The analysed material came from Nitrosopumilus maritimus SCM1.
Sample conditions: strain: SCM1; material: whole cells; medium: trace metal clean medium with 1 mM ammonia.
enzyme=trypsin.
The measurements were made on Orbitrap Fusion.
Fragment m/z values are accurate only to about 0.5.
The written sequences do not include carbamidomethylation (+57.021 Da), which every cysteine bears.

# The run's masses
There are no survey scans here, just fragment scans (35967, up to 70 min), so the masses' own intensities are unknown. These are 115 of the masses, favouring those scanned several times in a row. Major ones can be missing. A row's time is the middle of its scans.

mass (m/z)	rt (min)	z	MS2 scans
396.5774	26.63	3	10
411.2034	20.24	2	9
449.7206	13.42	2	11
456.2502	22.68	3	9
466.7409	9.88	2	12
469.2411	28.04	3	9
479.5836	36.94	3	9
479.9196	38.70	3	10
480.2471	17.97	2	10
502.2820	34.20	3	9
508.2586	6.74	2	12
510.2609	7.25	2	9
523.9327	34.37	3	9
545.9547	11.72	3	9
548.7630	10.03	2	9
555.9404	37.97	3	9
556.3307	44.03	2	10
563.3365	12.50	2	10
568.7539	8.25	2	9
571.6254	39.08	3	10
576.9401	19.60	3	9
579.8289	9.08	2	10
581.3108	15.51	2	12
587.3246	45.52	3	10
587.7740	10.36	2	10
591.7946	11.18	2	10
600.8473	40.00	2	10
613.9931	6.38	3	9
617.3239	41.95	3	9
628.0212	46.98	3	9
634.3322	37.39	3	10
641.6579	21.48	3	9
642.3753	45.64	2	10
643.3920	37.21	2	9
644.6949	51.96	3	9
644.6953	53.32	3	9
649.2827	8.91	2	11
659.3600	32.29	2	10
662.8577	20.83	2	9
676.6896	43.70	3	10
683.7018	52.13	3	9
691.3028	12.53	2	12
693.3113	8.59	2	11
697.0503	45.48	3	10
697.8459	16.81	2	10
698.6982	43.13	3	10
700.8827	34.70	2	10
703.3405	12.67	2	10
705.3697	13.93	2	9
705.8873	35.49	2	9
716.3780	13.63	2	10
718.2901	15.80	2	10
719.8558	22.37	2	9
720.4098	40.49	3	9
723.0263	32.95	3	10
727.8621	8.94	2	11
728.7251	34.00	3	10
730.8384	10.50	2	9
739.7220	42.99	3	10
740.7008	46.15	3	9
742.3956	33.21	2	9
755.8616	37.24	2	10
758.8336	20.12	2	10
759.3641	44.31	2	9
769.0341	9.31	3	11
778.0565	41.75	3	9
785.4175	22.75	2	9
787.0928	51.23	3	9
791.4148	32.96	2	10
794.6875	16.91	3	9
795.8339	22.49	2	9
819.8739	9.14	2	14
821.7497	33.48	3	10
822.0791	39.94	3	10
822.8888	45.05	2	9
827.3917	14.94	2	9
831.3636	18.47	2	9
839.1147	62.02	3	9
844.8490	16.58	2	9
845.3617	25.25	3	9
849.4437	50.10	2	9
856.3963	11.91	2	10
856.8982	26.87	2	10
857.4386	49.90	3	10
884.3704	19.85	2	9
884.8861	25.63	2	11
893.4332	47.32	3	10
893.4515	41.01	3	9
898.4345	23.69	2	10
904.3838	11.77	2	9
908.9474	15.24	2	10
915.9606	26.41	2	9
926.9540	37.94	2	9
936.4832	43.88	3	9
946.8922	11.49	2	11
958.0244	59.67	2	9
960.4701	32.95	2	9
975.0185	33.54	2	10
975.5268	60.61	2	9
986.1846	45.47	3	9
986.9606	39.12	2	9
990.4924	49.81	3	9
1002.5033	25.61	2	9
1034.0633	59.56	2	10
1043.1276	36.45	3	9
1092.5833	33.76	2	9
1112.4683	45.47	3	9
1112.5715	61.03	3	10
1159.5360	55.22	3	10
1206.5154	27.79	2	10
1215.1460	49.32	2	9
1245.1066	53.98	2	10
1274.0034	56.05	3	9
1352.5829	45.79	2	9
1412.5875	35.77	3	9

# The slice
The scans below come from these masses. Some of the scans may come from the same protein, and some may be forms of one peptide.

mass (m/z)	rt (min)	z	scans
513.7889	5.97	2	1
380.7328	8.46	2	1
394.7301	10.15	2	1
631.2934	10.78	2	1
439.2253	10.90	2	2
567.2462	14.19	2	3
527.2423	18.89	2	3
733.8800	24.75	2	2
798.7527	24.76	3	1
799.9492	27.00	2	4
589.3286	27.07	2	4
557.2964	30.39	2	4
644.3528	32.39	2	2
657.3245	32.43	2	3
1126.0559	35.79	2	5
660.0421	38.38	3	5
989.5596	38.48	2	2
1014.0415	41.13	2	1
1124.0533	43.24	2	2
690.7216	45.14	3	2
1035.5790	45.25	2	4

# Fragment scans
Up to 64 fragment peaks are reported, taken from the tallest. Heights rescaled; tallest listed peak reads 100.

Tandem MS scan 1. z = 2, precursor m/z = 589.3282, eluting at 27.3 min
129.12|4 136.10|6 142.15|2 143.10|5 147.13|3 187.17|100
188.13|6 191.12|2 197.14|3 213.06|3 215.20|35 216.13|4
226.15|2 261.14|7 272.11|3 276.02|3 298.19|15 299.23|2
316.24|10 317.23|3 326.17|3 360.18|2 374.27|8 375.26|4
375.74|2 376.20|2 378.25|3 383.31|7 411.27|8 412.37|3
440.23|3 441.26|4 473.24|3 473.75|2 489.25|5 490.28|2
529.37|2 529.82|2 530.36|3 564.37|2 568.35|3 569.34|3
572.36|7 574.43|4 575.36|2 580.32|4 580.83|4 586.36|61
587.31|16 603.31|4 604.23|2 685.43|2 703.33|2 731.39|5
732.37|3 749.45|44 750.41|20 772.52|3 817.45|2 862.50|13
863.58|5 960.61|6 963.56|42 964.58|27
Peak labels:
y1 +K: 147.13
y2 +N: 261.14
y3 +L: 374.27
y4 +D: 489.25
y5 +P: 586.36
y6 +Y: 749.45
y7 +L: 862.50
y8 +T: 963.56
b2 +TL: 215.20
b3 +T: 316.24
y1-H2O: 129.12
y5-H2O: 568.35
y5-NH3: 569.34
y6-H2O: 731.39
b2-H2O: 197.14
b3-H2O: 298.19
b4-H2O: 411.27
b5-H2O: 574.43
a2: 187.17
parent-H2O++: 580.32
imm(Y): 136.10
y4 isotope: 490.28
y5 isotope: 587.31
y6 isotope: 750.41
y7 isotope: 863.58
y8 isotope: 964.58
Potential peptides:
1) TLTLYPDLNK [99%]
From: LTD domain-containing protein (Nmar_0616, A9A383)

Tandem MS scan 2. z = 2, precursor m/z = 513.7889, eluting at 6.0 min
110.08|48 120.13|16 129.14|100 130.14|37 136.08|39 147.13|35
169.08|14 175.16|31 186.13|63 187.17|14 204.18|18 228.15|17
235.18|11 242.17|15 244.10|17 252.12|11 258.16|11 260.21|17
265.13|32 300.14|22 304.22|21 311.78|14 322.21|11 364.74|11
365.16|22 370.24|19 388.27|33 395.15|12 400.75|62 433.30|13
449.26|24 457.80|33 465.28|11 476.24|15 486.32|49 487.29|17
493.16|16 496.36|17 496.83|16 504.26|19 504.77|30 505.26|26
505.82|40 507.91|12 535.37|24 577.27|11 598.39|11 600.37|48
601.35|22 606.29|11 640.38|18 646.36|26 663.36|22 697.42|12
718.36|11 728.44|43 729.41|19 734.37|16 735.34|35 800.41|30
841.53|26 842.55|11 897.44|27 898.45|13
Peak labels:
y1 +R: 175.16
y4 +PVD: 486.32
y5 +N: 600.37
y6 +K: 728.44
y6++: 364.74
y7 +I: 841.53
b2 +GQ: 186.13
b2-NH3: 169.08
parent-H2O++: 504.77
y4 isotope: 487.29
y5 isotope: 601.35
y6 isotope: 729.41
y7 isotope: 842.55
Potential peptides:
1) GQIKNPVDR [99%]
From: LTD domain-containing protein (Nmar_0616, A9A383)

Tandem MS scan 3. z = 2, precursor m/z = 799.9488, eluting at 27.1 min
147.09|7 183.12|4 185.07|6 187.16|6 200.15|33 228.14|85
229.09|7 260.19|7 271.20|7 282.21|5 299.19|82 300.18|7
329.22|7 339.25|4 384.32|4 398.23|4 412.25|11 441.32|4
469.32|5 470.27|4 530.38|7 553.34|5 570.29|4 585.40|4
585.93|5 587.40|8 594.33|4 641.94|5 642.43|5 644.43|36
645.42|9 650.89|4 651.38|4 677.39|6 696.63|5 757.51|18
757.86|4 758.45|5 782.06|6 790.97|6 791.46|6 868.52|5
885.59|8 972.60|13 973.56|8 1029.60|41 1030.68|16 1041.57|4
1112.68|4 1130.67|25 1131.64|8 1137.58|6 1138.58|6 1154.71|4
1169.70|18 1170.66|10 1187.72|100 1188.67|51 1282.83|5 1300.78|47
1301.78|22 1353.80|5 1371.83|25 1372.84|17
Peak labels:
y1 +K: 147.09
y2 +L: 260.19
y5 +GNV: 530.38
y6 +G: 587.40
y7 +G: 644.43
y8 +L: 757.51
y9 +Q: 885.59
y10 +S: 972.60
y11 +G: 1029.60
y12 +T: 1130.67
y13 +G: 1187.72
y13++: 594.33
y14 +L: 1300.78
y14++: 650.89
y15 +A: 1371.83
b2 +NL: 228.14
b3 +A: 299.19
b4 +L: 412.25
b5 +G: 469.32
y9-NH3: 868.52
y12-H2O: 1112.68
y13-H2O: 1169.70
y14-H2O: 1282.83
y15-H2O: 1353.80
b3-NH3: 282.21
b6-NH3: 553.34
a2: 200.15
a3: 271.20
a4: 384.32
a5: 441.32
a12: 1041.57
parent-H2O++: 790.97
y7 isotope: 645.42
y10 isotope: 973.56
y11 isotope: 1030.68
y12 isotope: 1131.64
y13 isotope: 1188.67
y14 isotope: 1301.78
y15 isotope: 1372.84
Potential peptides:
1) NLALGTGSQLGGGNVLK [99%]
From: LTD domain-containing protein (Nmar_0616, A9A383)

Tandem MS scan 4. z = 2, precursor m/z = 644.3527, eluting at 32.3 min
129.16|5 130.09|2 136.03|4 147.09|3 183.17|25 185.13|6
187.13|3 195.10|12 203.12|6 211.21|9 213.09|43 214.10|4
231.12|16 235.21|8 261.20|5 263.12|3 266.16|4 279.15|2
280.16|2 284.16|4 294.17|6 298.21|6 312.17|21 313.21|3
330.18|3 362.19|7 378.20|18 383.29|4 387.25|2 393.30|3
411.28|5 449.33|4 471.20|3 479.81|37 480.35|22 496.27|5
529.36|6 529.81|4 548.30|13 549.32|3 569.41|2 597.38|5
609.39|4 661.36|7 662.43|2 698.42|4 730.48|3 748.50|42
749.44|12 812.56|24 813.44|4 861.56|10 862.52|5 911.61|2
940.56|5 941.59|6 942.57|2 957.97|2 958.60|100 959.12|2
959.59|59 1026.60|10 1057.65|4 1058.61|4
Peak labels:
y1 +K: 147.09
y2 +N: 261.20
y3 +T: 362.19
y4 +W: 548.30
y5 +L: 661.36
y6 +S: 748.50
y7 +I: 861.56
y8 +P: 958.60
y8++: 479.81
y9 +V: 1057.65
y9++: 529.36
b2 +ET: 231.12
b3 +V: 330.18
y1-H2O: 129.16
y6-H2O: 730.48
y8-H2O: 940.56
y8-NH3: 941.59
b2-H2O: 213.09
b3-H2O: 312.17
b6-H2O: 609.39
a2: 203.12
y4 isotope: 549.32
y5 isotope: 662.43
y6 isotope: 749.44
y7 isotope: 862.52
y8-NH3 isotope: 942.57
Potential peptides:
1) ETVPISLWTNK [99%]
From: LTD domain-containing protein (Nmar_0616, A9A383)

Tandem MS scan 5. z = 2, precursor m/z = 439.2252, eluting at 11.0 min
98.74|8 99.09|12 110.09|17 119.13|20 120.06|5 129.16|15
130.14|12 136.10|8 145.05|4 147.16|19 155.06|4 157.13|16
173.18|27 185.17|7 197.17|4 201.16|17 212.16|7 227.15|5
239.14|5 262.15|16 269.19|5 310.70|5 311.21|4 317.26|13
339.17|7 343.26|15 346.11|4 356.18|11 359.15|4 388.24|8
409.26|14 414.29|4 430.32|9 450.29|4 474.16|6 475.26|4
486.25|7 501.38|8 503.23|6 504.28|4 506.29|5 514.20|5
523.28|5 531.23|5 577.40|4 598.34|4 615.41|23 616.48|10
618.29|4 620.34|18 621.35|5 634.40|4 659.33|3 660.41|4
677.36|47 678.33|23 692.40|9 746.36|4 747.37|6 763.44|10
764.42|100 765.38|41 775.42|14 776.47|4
Peak labels:
y1 +K: 147.16
y2 +D: 262.15
y3 +F: 409.26
y4 +N: 523.28
y5 +P: 620.34
y5++: 310.70
y6 +G: 677.36
y6++: 339.17
y7 +S: 764.42
b2 +IS: 201.16
y1-H2O: 129.16
y4-NH3: 506.29
y6-H2O: 659.33
y6-NH3: 660.41
y7-H2O: 746.36
y7-NH3: 747.37
b6-H2O: 598.34
a2: 173.18
parent-H2O++: 430.32
y5 isotope: 621.35
y6 isotope: 678.33
y7 isotope: 765.38
Potential peptides:
1) ISGPNFDK [99%]
From: LTD domain-containing protein (Nmar_0616, A9A383)

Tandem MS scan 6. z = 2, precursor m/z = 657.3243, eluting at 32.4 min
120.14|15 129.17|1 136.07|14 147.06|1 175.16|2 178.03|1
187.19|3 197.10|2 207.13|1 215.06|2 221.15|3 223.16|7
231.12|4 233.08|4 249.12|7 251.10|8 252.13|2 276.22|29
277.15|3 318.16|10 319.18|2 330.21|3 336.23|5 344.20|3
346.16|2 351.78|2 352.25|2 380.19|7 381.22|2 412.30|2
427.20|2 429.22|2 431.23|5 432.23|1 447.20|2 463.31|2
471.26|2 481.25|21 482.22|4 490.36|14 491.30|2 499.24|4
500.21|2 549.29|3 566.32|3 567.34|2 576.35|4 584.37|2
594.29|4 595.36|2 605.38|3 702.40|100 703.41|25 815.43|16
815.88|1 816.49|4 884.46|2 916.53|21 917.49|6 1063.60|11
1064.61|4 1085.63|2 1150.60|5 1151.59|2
Peak labels:
y1 +R: 175.16
y2 +T: 276.22
y4 +VD: 490.36
y5 +D: 605.38
y6 +P: 702.40
y6++: 351.78
y7 +I: 815.43
y8 +T: 916.53
y9 +F: 1063.60
y10 +S: 1150.60
b2 +YS: 251.10
b4 +FT: 499.24
b2-H2O: 233.08
b3-H2O: 380.19
b4-H2O: 481.25
b5-H2O: 594.29
a2: 223.16
a5: 584.37
imm(F): 120.14
b3-H2O isotope: 381.22
y4 isotope: 491.30
b4 isotope: 500.21
y6 isotope: 703.41
y8 isotope: 917.49
y9 isotope: 1064.61
y10 isotope: 1151.59
Potential peptides:
1) YSFTIPDVDTR [99%]
From: LTD domain-containing protein (Nmar_0616, A9A383)

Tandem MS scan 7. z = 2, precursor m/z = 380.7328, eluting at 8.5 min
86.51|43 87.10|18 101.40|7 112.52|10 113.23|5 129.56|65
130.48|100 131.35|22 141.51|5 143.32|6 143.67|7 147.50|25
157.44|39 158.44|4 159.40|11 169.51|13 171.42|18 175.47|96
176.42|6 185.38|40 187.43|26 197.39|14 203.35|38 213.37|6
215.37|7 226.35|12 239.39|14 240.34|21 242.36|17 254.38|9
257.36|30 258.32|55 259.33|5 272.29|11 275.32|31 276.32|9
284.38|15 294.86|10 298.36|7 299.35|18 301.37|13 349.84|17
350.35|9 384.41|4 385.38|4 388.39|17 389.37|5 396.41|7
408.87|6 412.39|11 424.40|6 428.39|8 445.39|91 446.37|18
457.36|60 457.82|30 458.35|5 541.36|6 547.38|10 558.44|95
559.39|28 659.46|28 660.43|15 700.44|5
Peak labels:
y2 +QK: 275.32
y3 +L: 388.39
y4 +G: 445.39
y5 +L: 558.44
y6 +T: 659.46
b2 +TT: 203.35
y2-H2O: 257.36
y4-NH3: 428.39
y5-NH3: 541.36
b3-H2O: 298.36
a2: 175.47
y3 isotope: 389.37
y4 isotope: 446.37
y5 isotope: 559.39
y6 isotope: 660.43
Potential peptides:
1) TTLGLQK [99%]
From: LTD domain-containing protein (Nmar_0616, A9A383)

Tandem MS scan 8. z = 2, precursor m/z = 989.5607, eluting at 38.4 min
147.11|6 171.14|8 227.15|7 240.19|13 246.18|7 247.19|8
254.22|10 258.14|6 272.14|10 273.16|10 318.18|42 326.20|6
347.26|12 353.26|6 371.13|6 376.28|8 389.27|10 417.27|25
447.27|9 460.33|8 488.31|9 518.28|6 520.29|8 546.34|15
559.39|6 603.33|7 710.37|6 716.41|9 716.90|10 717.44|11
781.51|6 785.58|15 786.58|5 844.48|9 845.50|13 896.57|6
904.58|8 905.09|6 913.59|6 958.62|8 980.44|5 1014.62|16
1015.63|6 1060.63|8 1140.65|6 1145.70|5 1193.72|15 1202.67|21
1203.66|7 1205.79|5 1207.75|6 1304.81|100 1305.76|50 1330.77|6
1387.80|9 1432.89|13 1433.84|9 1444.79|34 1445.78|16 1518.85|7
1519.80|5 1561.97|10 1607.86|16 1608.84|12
Peak labels:
y1 +K: 147.11
y2 +V: 246.18
y3 +T: 347.26
y4 +I: 460.33
y5 +V: 559.39
y7 +PE: 785.58
y8 +Q: 913.59
y9 +F: 1060.63
y10 +F: 1207.75
y11 +P: 1304.81
y12 +K: 1432.89
y12++: 716.90
y13 +E: 1561.97
y13++: 781.51
y15++ +FV: 904.58
b2 +AV: 171.14
b3 +F: 318.18
b4 +V: 417.27
b5 +E: 546.34
b10: 1193.72
b13 +PEV: 1518.85
y8-NH3: 896.57
a4: 389.27
a5: 518.28
y7 isotope: 786.58
y11 isotope: 1305.76
y12 isotope: 1433.84
b13 isotope: 1519.80
Potential peptides:
1) AVFVEKPFFQPEVITVK [99%]
From: LTD domain-containing protein (Nmar_0616, A9A383)

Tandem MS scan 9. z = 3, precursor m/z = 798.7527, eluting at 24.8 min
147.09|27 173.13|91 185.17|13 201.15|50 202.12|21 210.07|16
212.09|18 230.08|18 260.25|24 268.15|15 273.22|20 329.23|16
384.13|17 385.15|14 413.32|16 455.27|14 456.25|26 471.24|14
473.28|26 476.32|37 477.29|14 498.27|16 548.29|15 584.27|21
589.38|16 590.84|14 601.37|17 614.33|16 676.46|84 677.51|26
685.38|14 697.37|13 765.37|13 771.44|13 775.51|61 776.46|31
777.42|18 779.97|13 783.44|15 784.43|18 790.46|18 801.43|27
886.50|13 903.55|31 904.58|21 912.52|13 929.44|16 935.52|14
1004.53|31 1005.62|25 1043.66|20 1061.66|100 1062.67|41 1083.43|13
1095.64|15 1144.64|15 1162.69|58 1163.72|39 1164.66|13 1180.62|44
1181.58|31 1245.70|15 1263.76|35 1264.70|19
Peak labels:
y1 +K: 147.09
y2 +I: 260.25
y4 +SE: 476.32
y5 +L: 589.38
y6 +S: 676.46
y7 +V: 775.51
y8 +Q: 903.55
y9 +T: 1004.53
y10 +G: 1061.66
y11 +T: 1162.69
y12 +T: 1263.76
b2 +SL: 201.15
b5 +SNA: 473.28
b6 +Q: 601.37
b8 +TV: 801.43
b9 +Q: 929.44
y8-NH3: 886.50
y10-H2O: 1043.66
y11-H2O: 1144.64
y12-H2O: 1245.70
b5-H2O: 455.27
b5-NH3: 456.25
b6-NH3: 584.27
b7-NH3: 685.38
b8-H2O: 783.44
b8-NH3: 784.43
b9-NH3: 912.52
a2: 173.13
y4 isotope: 477.29
y6 isotope: 677.51
y7 isotope: 776.46
y8 isotope: 904.58
y10 isotope: 1062.67
y11 isotope: 1163.72
y12 isotope: 1264.70
Potential peptides:
1) SLSNAQTVQTTTTGTQVSLSEIK [99%]
From: Uncharacterized protein (Nmar_1738, A9A2V7)

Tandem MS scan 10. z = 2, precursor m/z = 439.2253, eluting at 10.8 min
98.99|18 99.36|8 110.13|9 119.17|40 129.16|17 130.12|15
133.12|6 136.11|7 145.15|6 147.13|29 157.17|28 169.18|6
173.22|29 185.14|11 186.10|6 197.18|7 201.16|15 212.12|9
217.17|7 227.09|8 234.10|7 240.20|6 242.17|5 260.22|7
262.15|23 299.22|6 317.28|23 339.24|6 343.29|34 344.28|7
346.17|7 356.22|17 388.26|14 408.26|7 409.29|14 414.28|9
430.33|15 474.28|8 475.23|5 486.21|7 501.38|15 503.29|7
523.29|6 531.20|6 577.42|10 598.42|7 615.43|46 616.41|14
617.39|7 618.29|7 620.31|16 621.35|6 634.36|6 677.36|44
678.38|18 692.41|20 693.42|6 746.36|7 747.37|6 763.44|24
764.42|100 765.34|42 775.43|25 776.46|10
Same precursor as scan 5 and at about the same time. Recurring here: that scan's y1, y2, y3, y4, y5, y6, y6++ and y7.
Peak labels:
y1 +K: 147.13
y2 +D: 262.15
y3 +F: 409.29
y4 +N: 523.29
y5 +P: 620.31
y6 +G: 677.36
y6++: 339.24
y7 +S: 764.42
b2 +IS: 201.16
y1-H2O: 129.16
y7-H2O: 746.36
b3-H2O: 240.20
b6-H2O: 598.42
a2: 173.22
parent-H2O++: 430.33
y5 isotope: 621.35
y6 isotope: 678.38
y7 isotope: 765.34
Potential peptides:
1) ISGPNFDK [99%]
From: LTD domain-containing protein (Nmar_0616, A9A383)

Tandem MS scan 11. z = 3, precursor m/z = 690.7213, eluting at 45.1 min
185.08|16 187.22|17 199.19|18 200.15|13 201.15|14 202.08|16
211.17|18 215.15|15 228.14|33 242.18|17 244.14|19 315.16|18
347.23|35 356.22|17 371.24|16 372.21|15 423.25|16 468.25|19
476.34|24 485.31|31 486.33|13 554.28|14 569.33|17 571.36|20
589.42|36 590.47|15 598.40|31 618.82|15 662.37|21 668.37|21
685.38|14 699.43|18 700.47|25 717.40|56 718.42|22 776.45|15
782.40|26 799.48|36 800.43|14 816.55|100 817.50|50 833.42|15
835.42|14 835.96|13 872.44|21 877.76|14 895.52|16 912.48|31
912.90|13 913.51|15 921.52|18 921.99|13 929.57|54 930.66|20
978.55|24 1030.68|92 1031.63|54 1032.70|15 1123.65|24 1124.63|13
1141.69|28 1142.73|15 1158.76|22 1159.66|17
Peak labels:
y3 +SLK: 347.23
y4 +E: 476.34
y5 +I: 589.42
y6 +Q: 717.40
y7 +V: 816.55
y8 +L: 929.57
y9 +T: 1030.68
y10 +Q: 1158.76
y16++: 921.99
b2 +LN: 228.14
b3 +Q: 356.22
b4 +E: 485.31
b5 +I: 598.40
b6 +S: 685.38
b7 +N: 799.48
b8 +L: 912.48
b10 +QT: 1141.69
y6-H2O: 699.43
y6-NH3: 700.47
b2-NH3: 211.17
b4-NH3: 468.25
b7-NH3: 782.40
b8-NH3: 895.52
b10-H2O: 1123.65
b6-NH3 or b12-H2O++: 668.37
b4 isotope: 486.33
y5 isotope: 590.47
y6 isotope: 718.42
b7 isotope: 800.43
y7 isotope: 817.50
y8 isotope: 930.66
y9 isotope: 1031.63
b10-H2O isotope: 1124.63
b10 isotope: 1142.73
y10 isotope: 1159.66
Potential peptides:
1) LNQEISNLQTLVQIESLK [99%]
From: Uncharacterized protein (Nmar_1738, A9A2V7)

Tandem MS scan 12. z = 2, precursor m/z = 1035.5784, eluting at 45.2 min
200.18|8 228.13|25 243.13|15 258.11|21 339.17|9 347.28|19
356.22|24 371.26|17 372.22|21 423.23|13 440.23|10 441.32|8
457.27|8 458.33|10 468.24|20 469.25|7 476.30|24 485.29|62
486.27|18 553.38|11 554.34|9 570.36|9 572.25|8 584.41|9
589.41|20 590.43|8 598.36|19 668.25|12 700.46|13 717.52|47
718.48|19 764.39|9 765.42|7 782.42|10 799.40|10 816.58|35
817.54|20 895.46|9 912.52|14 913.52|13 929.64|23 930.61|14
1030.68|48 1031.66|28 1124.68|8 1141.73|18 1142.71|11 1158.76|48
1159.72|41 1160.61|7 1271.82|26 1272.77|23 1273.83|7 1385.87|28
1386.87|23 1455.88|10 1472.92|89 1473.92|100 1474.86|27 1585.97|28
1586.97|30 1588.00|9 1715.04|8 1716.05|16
The same neutral mass as scan 11, at another charge and at about the same time. The peaks in common include that scan's y3, y4, y5, y6, y7, y8, y9 and y10.
Peak labels:
y3 +SLK: 347.28
y4 +E: 476.30
y5 +I: 589.41
y6 +Q: 717.52
y7 +V: 816.58
y8 +L: 929.64
y9 +T: 1030.68
y10 +Q: 1158.76
y11 +L: 1271.82
y12 +N: 1385.87
y13 +S: 1472.92
y14 +I: 1585.97
y15 +E: 1715.04
b2 +LN: 228.13
b3 +Q: 356.22
b4 +E: 485.29
b5 +I: 598.36
b7 +SN: 799.40
b8 +L: 912.52
y4-H2O: 458.33
y5-NH3: 572.25
y6-NH3: 700.46
y13-NH3: 1455.88
b3-NH3: 339.17
b4-NH3: 468.24
b6-NH3: 668.25
b7-NH3: 782.42
b8-NH3: 895.46
b10-NH3: 1124.68
a2: 200.18
a4: 457.27
a5: 570.36
b10 or y10-NH3: 1141.73
b4-NH3 isotope: 469.25
b4 isotope: 486.27
y5 isotope: 590.43
y6 isotope: 718.48
y7 isotope: 817.54
y8 isotope: 930.61
y9 isotope: 1031.66
y10 isotope: 1159.72
y11 isotope: 1272.77
y12 isotope: 1386.87
y13 isotope: 1473.92
y14 isotope: 1586.97
Potential peptides:
1) LNQEISNLQTLVQIESLK [99%]
From: Uncharacterized protein (Nmar_1738, A9A2V7)

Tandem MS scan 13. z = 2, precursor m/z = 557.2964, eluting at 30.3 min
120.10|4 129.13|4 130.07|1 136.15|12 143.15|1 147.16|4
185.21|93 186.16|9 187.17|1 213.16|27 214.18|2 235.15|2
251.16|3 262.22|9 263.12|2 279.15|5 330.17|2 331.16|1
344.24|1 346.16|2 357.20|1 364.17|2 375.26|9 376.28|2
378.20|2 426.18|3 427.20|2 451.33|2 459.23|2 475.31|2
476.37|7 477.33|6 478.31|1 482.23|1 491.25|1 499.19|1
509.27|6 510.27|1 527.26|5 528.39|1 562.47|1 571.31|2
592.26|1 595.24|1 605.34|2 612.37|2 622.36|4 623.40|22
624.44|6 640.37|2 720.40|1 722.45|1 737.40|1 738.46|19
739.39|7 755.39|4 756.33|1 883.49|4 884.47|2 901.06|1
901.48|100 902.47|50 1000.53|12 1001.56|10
Peak labels:
y1 +K: 147.16
y2 +D: 262.22
y3 +L: 375.26
y4 +T: 476.37
y5 +F: 623.40
y6 +D: 738.46
y7 +Y: 901.48
y7++: 451.33
y8 +V: 1000.53
b2 +LV: 213.16
b6: 739.39
y1-H2O: 129.13
y4-NH3: 459.23
y7-H2O: 883.49
a2: 185.21
imm(F): 120.10
imm(Y): 136.15
y5 isotope: 624.44
y7 isotope: 902.47
y8 isotope: 1001.56
Potential peptides:
1) LVYDFTLDK [99%]
From: LTD domain-containing protein (Nmar_0616, A9A383)

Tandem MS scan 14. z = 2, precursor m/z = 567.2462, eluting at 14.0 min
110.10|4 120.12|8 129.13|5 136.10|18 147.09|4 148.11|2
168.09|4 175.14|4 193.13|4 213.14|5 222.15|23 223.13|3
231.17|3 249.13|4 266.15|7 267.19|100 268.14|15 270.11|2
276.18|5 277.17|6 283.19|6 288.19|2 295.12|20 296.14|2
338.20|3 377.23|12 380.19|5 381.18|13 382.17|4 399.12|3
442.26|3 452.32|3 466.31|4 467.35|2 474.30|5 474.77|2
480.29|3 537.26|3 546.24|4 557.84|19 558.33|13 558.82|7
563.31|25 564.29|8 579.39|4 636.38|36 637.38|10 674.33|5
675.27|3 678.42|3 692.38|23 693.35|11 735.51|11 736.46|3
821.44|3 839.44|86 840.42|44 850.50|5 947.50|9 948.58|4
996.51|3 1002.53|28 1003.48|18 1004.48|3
Peak labels:
y1 +K: 147.09
y2 +E: 276.18
y3 +T: 377.23
y5 +GE: 563.31
y6 +E: 692.38
y7 +F: 839.44
y8 +Y: 1002.53
b2 +MY: 295.12
b3 +F: 442.26
y1-H2O: 129.13
y5-NH3: 546.24
y6-H2O: 674.33
y7-H2O: 821.44
b2-H2O: 277.17
a2: 267.19
parent-H2O++: 558.33
imm(F): 120.12
imm(Y): 136.10
y5 isotope: 564.29
y6 isotope: 693.35
y7 isotope: 840.42
y8 isotope: 1003.48
Potential peptides:
1) MYFEGETEK [99%]
From: Proton-translocating NADH-quinone oxidoreductase, chain N (Nmar_0286, A9A3Z8)

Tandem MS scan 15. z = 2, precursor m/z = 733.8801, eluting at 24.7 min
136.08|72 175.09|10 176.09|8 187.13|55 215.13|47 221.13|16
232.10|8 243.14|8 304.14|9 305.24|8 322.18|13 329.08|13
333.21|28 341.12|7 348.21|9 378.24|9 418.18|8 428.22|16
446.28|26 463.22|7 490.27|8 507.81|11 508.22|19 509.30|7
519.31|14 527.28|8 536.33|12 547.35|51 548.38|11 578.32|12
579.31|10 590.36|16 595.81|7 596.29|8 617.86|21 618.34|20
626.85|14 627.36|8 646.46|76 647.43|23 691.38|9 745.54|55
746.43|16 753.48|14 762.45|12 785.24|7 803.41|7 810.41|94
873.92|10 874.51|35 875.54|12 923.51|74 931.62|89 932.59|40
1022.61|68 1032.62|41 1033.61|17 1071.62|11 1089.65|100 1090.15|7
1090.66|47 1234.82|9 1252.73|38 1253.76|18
Peak labels:
y1 +R: 175.09
y2 +G: 232.10
y3 +T: 333.21
y4 +I: 446.28
y5 +T: 547.35
y6 +V: 646.46
y7 +V: 745.54
y8 +E: 874.51
y9 +G: 931.62
y10 +T: 1032.62
y11 +G: 1089.65
y12 +Y: 1252.73
y12++: 626.85
b2 +DV: 215.13
b3 +Y: 378.24
b5 +GT: 536.33
y4-H2O: 428.22
y10-H2O++: 507.81
y11-H2O: 1071.62
y12-H2O++: 617.86
b4-NH3: 418.18
b8-H2O: 803.41
a2: 187.13
imm(Y): 136.08
y5 isotope: 548.38
y6 isotope: 647.43
y7 isotope: 746.43
y8 isotope: 875.54
y9 isotope: 932.59
y10 isotope: 1033.61
y12 isotope: 1253.76
Potential peptides:
1) DVYGTGEVVTITGR [99%]
From: LTD domain-containing protein (Nmar_0616, A9A383)

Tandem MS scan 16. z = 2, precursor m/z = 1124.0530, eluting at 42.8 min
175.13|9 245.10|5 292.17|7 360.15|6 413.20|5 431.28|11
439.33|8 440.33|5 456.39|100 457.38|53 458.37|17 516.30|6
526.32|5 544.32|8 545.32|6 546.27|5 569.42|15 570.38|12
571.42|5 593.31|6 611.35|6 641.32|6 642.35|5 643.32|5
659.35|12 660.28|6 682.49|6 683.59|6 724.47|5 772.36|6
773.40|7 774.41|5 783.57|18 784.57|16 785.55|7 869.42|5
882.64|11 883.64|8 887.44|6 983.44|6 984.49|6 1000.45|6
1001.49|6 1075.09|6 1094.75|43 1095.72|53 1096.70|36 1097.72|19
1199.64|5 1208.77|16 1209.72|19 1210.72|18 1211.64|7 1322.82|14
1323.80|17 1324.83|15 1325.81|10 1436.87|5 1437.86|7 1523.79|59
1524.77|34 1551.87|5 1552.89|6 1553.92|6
Peak labels:
y1 +R: 175.13
y10: 1096.70
y12 +GG: 1210.72
y15 +PES: 1523.79
b2 +YQ: 292.17
b3 +F: 439.33
b5 +TA: 611.35
b6 +I: 724.47
b10: 1094.75
y5-NH3: 544.32
b5-H2O: 593.31
y10 isotope: 1097.72
y12 isotope: 1211.64
y15 isotope: 1524.77
Potential peptides:
1) YQFTAIPESGGTFSVTADISR [90%]
From: LTD domain-containing protein (Nmar_0616, A9A383)

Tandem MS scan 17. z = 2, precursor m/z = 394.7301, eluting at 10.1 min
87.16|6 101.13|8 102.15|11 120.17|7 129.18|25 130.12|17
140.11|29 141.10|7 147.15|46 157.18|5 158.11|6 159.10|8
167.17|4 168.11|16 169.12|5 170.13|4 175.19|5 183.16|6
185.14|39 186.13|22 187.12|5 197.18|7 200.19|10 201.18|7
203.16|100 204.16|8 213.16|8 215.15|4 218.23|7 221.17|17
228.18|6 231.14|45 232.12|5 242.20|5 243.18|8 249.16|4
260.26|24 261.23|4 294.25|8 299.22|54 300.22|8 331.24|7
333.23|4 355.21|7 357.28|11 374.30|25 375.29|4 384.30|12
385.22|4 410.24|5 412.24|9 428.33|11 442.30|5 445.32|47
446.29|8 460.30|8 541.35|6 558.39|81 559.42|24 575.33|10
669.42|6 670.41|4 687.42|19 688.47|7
Peak labels:
y1 +K: 147.15
y2 +L: 260.26
y3 +N: 374.30
y4 +A: 445.32
y5 +L: 558.39
y6 +E: 687.42
b2 +TE: 231.14
y1-H2O: 129.18
y2-H2O: 242.20
y2-NH3: 243.18
y3-NH3: 357.28
y4-NH3: 428.33
y5-NH3: 541.35
y6-H2O: 669.42
b2-H2O: 213.16
a2: 203.16
y3 isotope: 375.29
y4 isotope: 446.29
y5 isotope: 559.42
y6 isotope: 688.47
Potential peptides:
1) TELANLK [99%]
From: Uncharacterized protein (Nmar_1738, A9A2V7)

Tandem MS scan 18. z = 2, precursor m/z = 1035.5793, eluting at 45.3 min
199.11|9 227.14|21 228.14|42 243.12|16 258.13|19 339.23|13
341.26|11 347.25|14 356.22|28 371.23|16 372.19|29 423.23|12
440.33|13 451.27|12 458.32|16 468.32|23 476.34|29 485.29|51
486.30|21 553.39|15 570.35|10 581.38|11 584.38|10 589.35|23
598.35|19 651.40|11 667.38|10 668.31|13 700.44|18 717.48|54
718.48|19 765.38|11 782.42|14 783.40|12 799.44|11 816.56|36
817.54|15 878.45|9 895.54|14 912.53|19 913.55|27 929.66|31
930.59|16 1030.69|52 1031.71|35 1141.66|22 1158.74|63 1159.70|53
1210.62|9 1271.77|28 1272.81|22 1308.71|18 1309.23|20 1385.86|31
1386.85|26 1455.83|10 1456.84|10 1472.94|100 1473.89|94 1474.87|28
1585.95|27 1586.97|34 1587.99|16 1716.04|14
Same precursor as scan 12 and at about the same time. Recurring here: scan 12's y7, y8, y9, y10, y11, y12, y13 and y14.
Peak labels:
y3 +SLK: 347.25
y4 +E: 476.34
y5 +I: 589.35
y6 +Q: 717.48
y7 +V: 816.56
y8 +L: 929.66
y9 +T: 1030.69
y10 +Q: 1158.74
y11 +L: 1271.77
y12 +N: 1385.86
y13 +S: 1472.94
y14 +I: 1585.95
b2 +LN: 228.14
b3 +Q: 356.22
b4 +E: 485.29
b5 +I: 598.35
b7 +SN: 799.44
b8 +L: 912.53
b10 +QT: 1141.66
y4-H2O: 458.32
y6-NH3: 700.44
y13-NH3: 1455.83
b3-NH3: 339.23
b4-NH3: 468.32
b5-NH3: 581.38
b6-H2O: 667.38
b6-NH3: 668.31
b7-NH3: 782.42
b8-NH3: 895.54
a5: 570.35
b4 isotope: 486.30
y6 isotope: 718.48
y7 isotope: 817.54
y8 isotope: 930.59
y9 isotope: 1031.71
y10 isotope: 1159.70
y11 isotope: 1272.81
y12 isotope: 1386.85
y13-NH3 isotope: 1456.84
y13 isotope: 1473.89
Potential peptides:
1) LNQEISNLQTLVQIESLK [99%]
From: Uncharacterized protein (Nmar_1738, A9A2V7)

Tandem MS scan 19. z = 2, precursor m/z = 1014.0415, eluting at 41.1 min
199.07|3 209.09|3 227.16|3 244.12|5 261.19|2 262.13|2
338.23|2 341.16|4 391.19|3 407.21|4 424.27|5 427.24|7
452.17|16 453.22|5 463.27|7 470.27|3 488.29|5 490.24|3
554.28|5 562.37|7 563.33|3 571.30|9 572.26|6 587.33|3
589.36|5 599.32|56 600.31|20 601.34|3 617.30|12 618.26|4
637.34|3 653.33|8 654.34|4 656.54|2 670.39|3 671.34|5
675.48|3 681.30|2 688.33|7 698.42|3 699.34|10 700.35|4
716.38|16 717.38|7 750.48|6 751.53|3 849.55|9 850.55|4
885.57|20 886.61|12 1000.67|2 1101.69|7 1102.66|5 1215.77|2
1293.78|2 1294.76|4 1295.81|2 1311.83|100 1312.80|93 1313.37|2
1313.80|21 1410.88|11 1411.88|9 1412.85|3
Peak labels:
y2 +NK: 261.19
y4 +TT: 463.27
y5 +V: 562.37
y6 +I: 675.48
y8 +PL: 885.57
y9 +D: 1000.67
y10 +T: 1101.69
y12 +PI: 1311.83
y12++: 656.54
y13 +V: 1410.88
b2 +EP: 227.16
b4 +EN: 470.27
b5 +F: 617.30
b6 +V: 716.38
y2-NH3: 244.12
y12-H2O: 1293.78
y12-NH3: 1294.76
b2-H2O: 209.09
b3-H2O: 338.23
b4-H2O: 452.17
b5-H2O: 599.32
b6-H2O: 698.42
b6-NH3: 699.34
a2: 199.07
a5: 589.36
a6: 688.33
y5 isotope: 563.33
b5 isotope: 618.26
b6-NH3 isotope: 700.35
b6 isotope: 717.38
y8 isotope: 886.61
y10 isotope: 1102.66
y12-NH3 isotope: 1295.81
y12 isotope: 1312.80
y13 isotope: 1411.88
Potential peptides:
1) EPENFVPITDPLIVTTNK [99%]
From: LTD domain-containing protein (Nmar_0616, A9A383)

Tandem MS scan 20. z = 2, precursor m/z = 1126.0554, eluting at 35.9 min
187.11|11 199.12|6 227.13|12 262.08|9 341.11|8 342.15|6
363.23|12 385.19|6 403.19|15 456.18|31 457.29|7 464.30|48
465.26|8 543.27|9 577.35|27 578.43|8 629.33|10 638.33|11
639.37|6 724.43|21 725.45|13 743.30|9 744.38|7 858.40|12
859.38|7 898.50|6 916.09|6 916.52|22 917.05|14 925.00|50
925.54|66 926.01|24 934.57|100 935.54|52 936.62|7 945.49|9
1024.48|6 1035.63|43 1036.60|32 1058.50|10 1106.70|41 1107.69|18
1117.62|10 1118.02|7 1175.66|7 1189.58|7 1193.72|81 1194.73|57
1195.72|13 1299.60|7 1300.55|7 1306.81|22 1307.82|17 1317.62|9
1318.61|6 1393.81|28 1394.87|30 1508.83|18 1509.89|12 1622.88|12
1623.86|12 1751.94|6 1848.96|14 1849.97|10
Peak labels:
y2 +DK: 262.08
y3 +T: 363.23
y4 +T: 464.30
y5 +I: 577.35
y6 +F: 724.43
y8 +PL: 934.57
y9 +T: 1035.63
y10 +A: 1106.70
y11 +S: 1193.72
y12 +L: 1306.81
y13 +S: 1393.81
y14 +D: 1508.83
y15 +N: 1622.88
y16 +E: 1751.94
y17 +P: 1848.96
y17++: 925.00
b2 +VS: 187.11
b4 +TD: 403.19
b6 +PE: 629.33
b7 +N: 743.30
b8 +D: 858.40
b9 +S: 945.49
b10 +L: 1058.50
b13 +SAT: 1317.62
y8-H2O: 916.52
y11-H2O: 1175.66
y17-H2O++: 916.09
b4-H2O: 385.19
b13-H2O: 1299.60
y4 isotope: 465.26
y5 isotope: 578.43
b8 isotope: 859.38
y8 isotope: 935.54
y9 isotope: 1036.60
y10 isotope: 1107.69
y11 isotope: 1194.73
y12 isotope: 1307.82
b13 isotope: 1318.61
y13 isotope: 1394.87
y14 isotope: 1509.89
y15 isotope: 1623.86
y17 isotope: 1849.97
Potential peptides:
1) VSTDPENDSLSATPLFITTDK [99%]
From: LTD domain-containing protein (Nmar_0616, A9A383)

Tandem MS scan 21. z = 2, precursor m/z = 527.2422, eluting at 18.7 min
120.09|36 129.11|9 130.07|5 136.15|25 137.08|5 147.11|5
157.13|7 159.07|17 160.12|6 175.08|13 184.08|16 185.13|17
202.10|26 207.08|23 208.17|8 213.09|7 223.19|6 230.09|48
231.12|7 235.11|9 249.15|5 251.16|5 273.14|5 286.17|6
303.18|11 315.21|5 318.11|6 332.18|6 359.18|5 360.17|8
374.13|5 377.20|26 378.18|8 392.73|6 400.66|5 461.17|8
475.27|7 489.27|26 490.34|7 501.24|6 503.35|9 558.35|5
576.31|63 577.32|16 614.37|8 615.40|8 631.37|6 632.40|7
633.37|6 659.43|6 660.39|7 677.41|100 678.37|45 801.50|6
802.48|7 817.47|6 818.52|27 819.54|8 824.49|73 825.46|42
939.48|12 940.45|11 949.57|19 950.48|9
Peak labels:
y1 +R: 175.08
y2 +Q: 303.18
y3 +W: 489.27
y4 +S: 576.31
y5 +T: 677.41
y6 +F: 824.49
y7 +D: 939.48
b2 +ND: 230.09
b3 +F: 377.20
y1-H2O: 157.13
y2-NH3: 286.17
y4-H2O: 558.35
y5-H2O: 659.43
y5-NH3: 660.39
b2-NH3: 213.09
b3-H2O: 359.18
b3-NH3: 360.17
b4-NH3: 461.17
a2: 202.10
imm(F): 120.09
imm(W): 159.07
b3 isotope: 378.18
y3 isotope: 490.34
y4 isotope: 577.32
y5 isotope: 678.37
y6 isotope: 825.46
Potential peptides:
1) NDFTSWQR [99%]
From: LTD domain-containing protein (Nmar_0616, A9A383)

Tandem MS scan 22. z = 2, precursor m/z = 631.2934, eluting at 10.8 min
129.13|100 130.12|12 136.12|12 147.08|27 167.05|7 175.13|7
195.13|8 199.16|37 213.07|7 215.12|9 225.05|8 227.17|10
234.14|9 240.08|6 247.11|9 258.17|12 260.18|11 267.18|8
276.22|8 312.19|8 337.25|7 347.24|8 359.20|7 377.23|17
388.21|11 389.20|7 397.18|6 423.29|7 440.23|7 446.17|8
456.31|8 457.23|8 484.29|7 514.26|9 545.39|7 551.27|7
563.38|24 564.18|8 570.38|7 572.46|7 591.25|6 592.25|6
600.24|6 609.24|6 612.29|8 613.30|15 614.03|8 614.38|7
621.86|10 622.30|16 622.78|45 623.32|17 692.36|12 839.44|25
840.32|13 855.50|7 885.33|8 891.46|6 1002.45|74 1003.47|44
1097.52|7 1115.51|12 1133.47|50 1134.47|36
Relative to scan 14, the neutral mass is about 128.09 Da heavier. The peaks in common include that scan's y1, y2, y3, y5, y6, y7 and y8. Moved by the same mass: that scan's b2 to 423.29 (b3 here), b3 to 570.38 (b4 here).
Peak labels:
y1 +K: 147.08
y2 +E: 276.22
y3 +T: 377.23
y5 +GE: 563.38
y6 +E: 692.36
y7 +F: 839.44
y8 +Y: 1002.45
y9 +M: 1133.47
b2 +KM: 260.18
b3 +Y: 423.29
b4 +F: 570.38
b7 +EGE: 885.33
b9 +TE: 1115.51
y1-H2O: 129.13
y2-H2O: 258.17
y3-H2O: 359.20
y5-H2O: 545.39
b9-H2O: 1097.52
parent-H2O++: 622.78
imm(Y): 136.12
y7 isotope: 840.32
y8 isotope: 1003.47
y9 isotope: 1134.47
Potential peptides:
1) KMYFEGETEK [99%]
From: Proton-translocating NADH-quinone oxidoreductase, chain N (Nmar_0286, A9A3Z8)

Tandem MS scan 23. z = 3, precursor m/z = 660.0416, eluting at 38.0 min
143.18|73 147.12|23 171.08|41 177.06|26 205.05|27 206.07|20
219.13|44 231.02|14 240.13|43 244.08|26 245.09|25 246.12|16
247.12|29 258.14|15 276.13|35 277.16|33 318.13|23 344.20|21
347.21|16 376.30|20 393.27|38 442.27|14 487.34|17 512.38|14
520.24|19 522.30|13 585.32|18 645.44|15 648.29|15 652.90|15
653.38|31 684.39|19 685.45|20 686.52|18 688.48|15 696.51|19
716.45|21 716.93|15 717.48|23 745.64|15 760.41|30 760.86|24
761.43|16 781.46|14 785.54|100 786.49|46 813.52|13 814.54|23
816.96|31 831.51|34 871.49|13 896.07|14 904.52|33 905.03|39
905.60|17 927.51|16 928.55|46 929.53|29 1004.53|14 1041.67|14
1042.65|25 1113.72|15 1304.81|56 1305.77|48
The same neutral mass as scan 8, in a different charge state and at about the same time. Shared peaks include that scan's b3, y1, y3, y7, y11, y12++, y13++ and y15++.
Peak labels:
y1 +K: 147.12
y3 +TV: 347.21
y6 +EVI: 688.48
y7 +P: 785.54
y7++: 393.27
y11: 1304.81
y11++: 652.90
y12++ +K: 716.93
y13++ +E: 781.46
y15++ +FV: 904.52
b2 +AV: 171.08
b3 +F: 318.13
y4-H2O: 442.27
a2: 143.18
y7 isotope: 786.49
y11 isotope: 1305.77
Potential peptides:
1) AVFVEKPFFQPEVITVK [99%]
From: LTD domain-containing protein (Nmar_0616, A9A383)

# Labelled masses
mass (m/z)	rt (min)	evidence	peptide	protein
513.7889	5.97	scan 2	GQIKNPVDR	LTD domain-containing protein (A9A383)
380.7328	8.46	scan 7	TTLGLQK	LTD domain-containing protein (A9A383)
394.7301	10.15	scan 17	TELANLK	Uncharacterized protein (A9A2V7)
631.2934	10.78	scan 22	KMYFEGETEK	Proton-translocating NADH-quinone oxidoreductase, chain N (A9A3Z8)
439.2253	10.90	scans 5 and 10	ISGPNFDK	LTD domain-containing protein (A9A383)
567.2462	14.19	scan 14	MYFEGETEK	Proton-translocating NADH-quinone oxidoreductase, chain N (A9A3Z8)
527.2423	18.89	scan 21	NDFTSWQR	LTD domain-containing protein (A9A383)
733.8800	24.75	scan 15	DVYGTGEVVTITGR	LTD domain-containing protein (A9A383)
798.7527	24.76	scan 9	SLSNAQTVQTTTTGTQVSLSEIK	Uncharacterized protein (A9A2V7)
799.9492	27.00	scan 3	NLALGTGSQLGGGNVLK	LTD domain-containing protein (A9A383)
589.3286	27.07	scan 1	TLTLYPDLNK	LTD domain-containing protein (A9A383)
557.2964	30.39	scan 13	LVYDFTLDK	LTD domain-containing protein (A9A383)
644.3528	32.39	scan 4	ETVPISLWTNK	LTD domain-containing protein (A9A383)
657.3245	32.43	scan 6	YSFTIPDVDTR	LTD domain-containing protein (A9A383)
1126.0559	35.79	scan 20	VSTDPENDSLSATPLFITTDK	LTD domain-containing protein (A9A383)
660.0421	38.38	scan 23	AVFVEKPFFQPEVITVK	LTD domain-containing protein (A9A383)
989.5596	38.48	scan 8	AVFVEKPFFQPEVITVK	LTD domain-containing protein (A9A383)
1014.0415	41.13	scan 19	EPENFVPITDPLIVTTNK	LTD domain-containing protein (A9A383)
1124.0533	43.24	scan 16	YQFTAIPESGGTFSVTADISR	LTD domain-containing protein (A9A383)
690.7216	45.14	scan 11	LNQEISNLQTLVQIESLK	Uncharacterized protein (A9A2V7)
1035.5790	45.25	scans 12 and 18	LNQEISNLQTLVQIESLK	Uncharacterized protein (A9A2V7)

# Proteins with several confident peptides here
- Scans 1, 2, 3, 4, 5, 6, 7, 8, 10, 13, 15, 16, 19, 20, 21 and 23: 14 peptides of LTD domain-containing protein (Nmar_0616, A9A383). These scans cover residues 128-135, 197-231, 235-241, 375-399, 417-433, 448-458, 482-508, 514-522, 566-586 and 718-738 of its 1096 residues.
- Scans 9, 11, 12, 17 and 18: 3 peptides of Uncharacterized protein (Nmar_1738, A9A2V7). These scans cover residues 73-95 and 122-146 of its 153 residues.
- Scans 14 and 22: 2 peptides of Proton-translocating NADH-quinone oxidoreductase, chain N (Nmar_0286, A9A3Z8). These scans cover residues 439-448 of its 494 residues.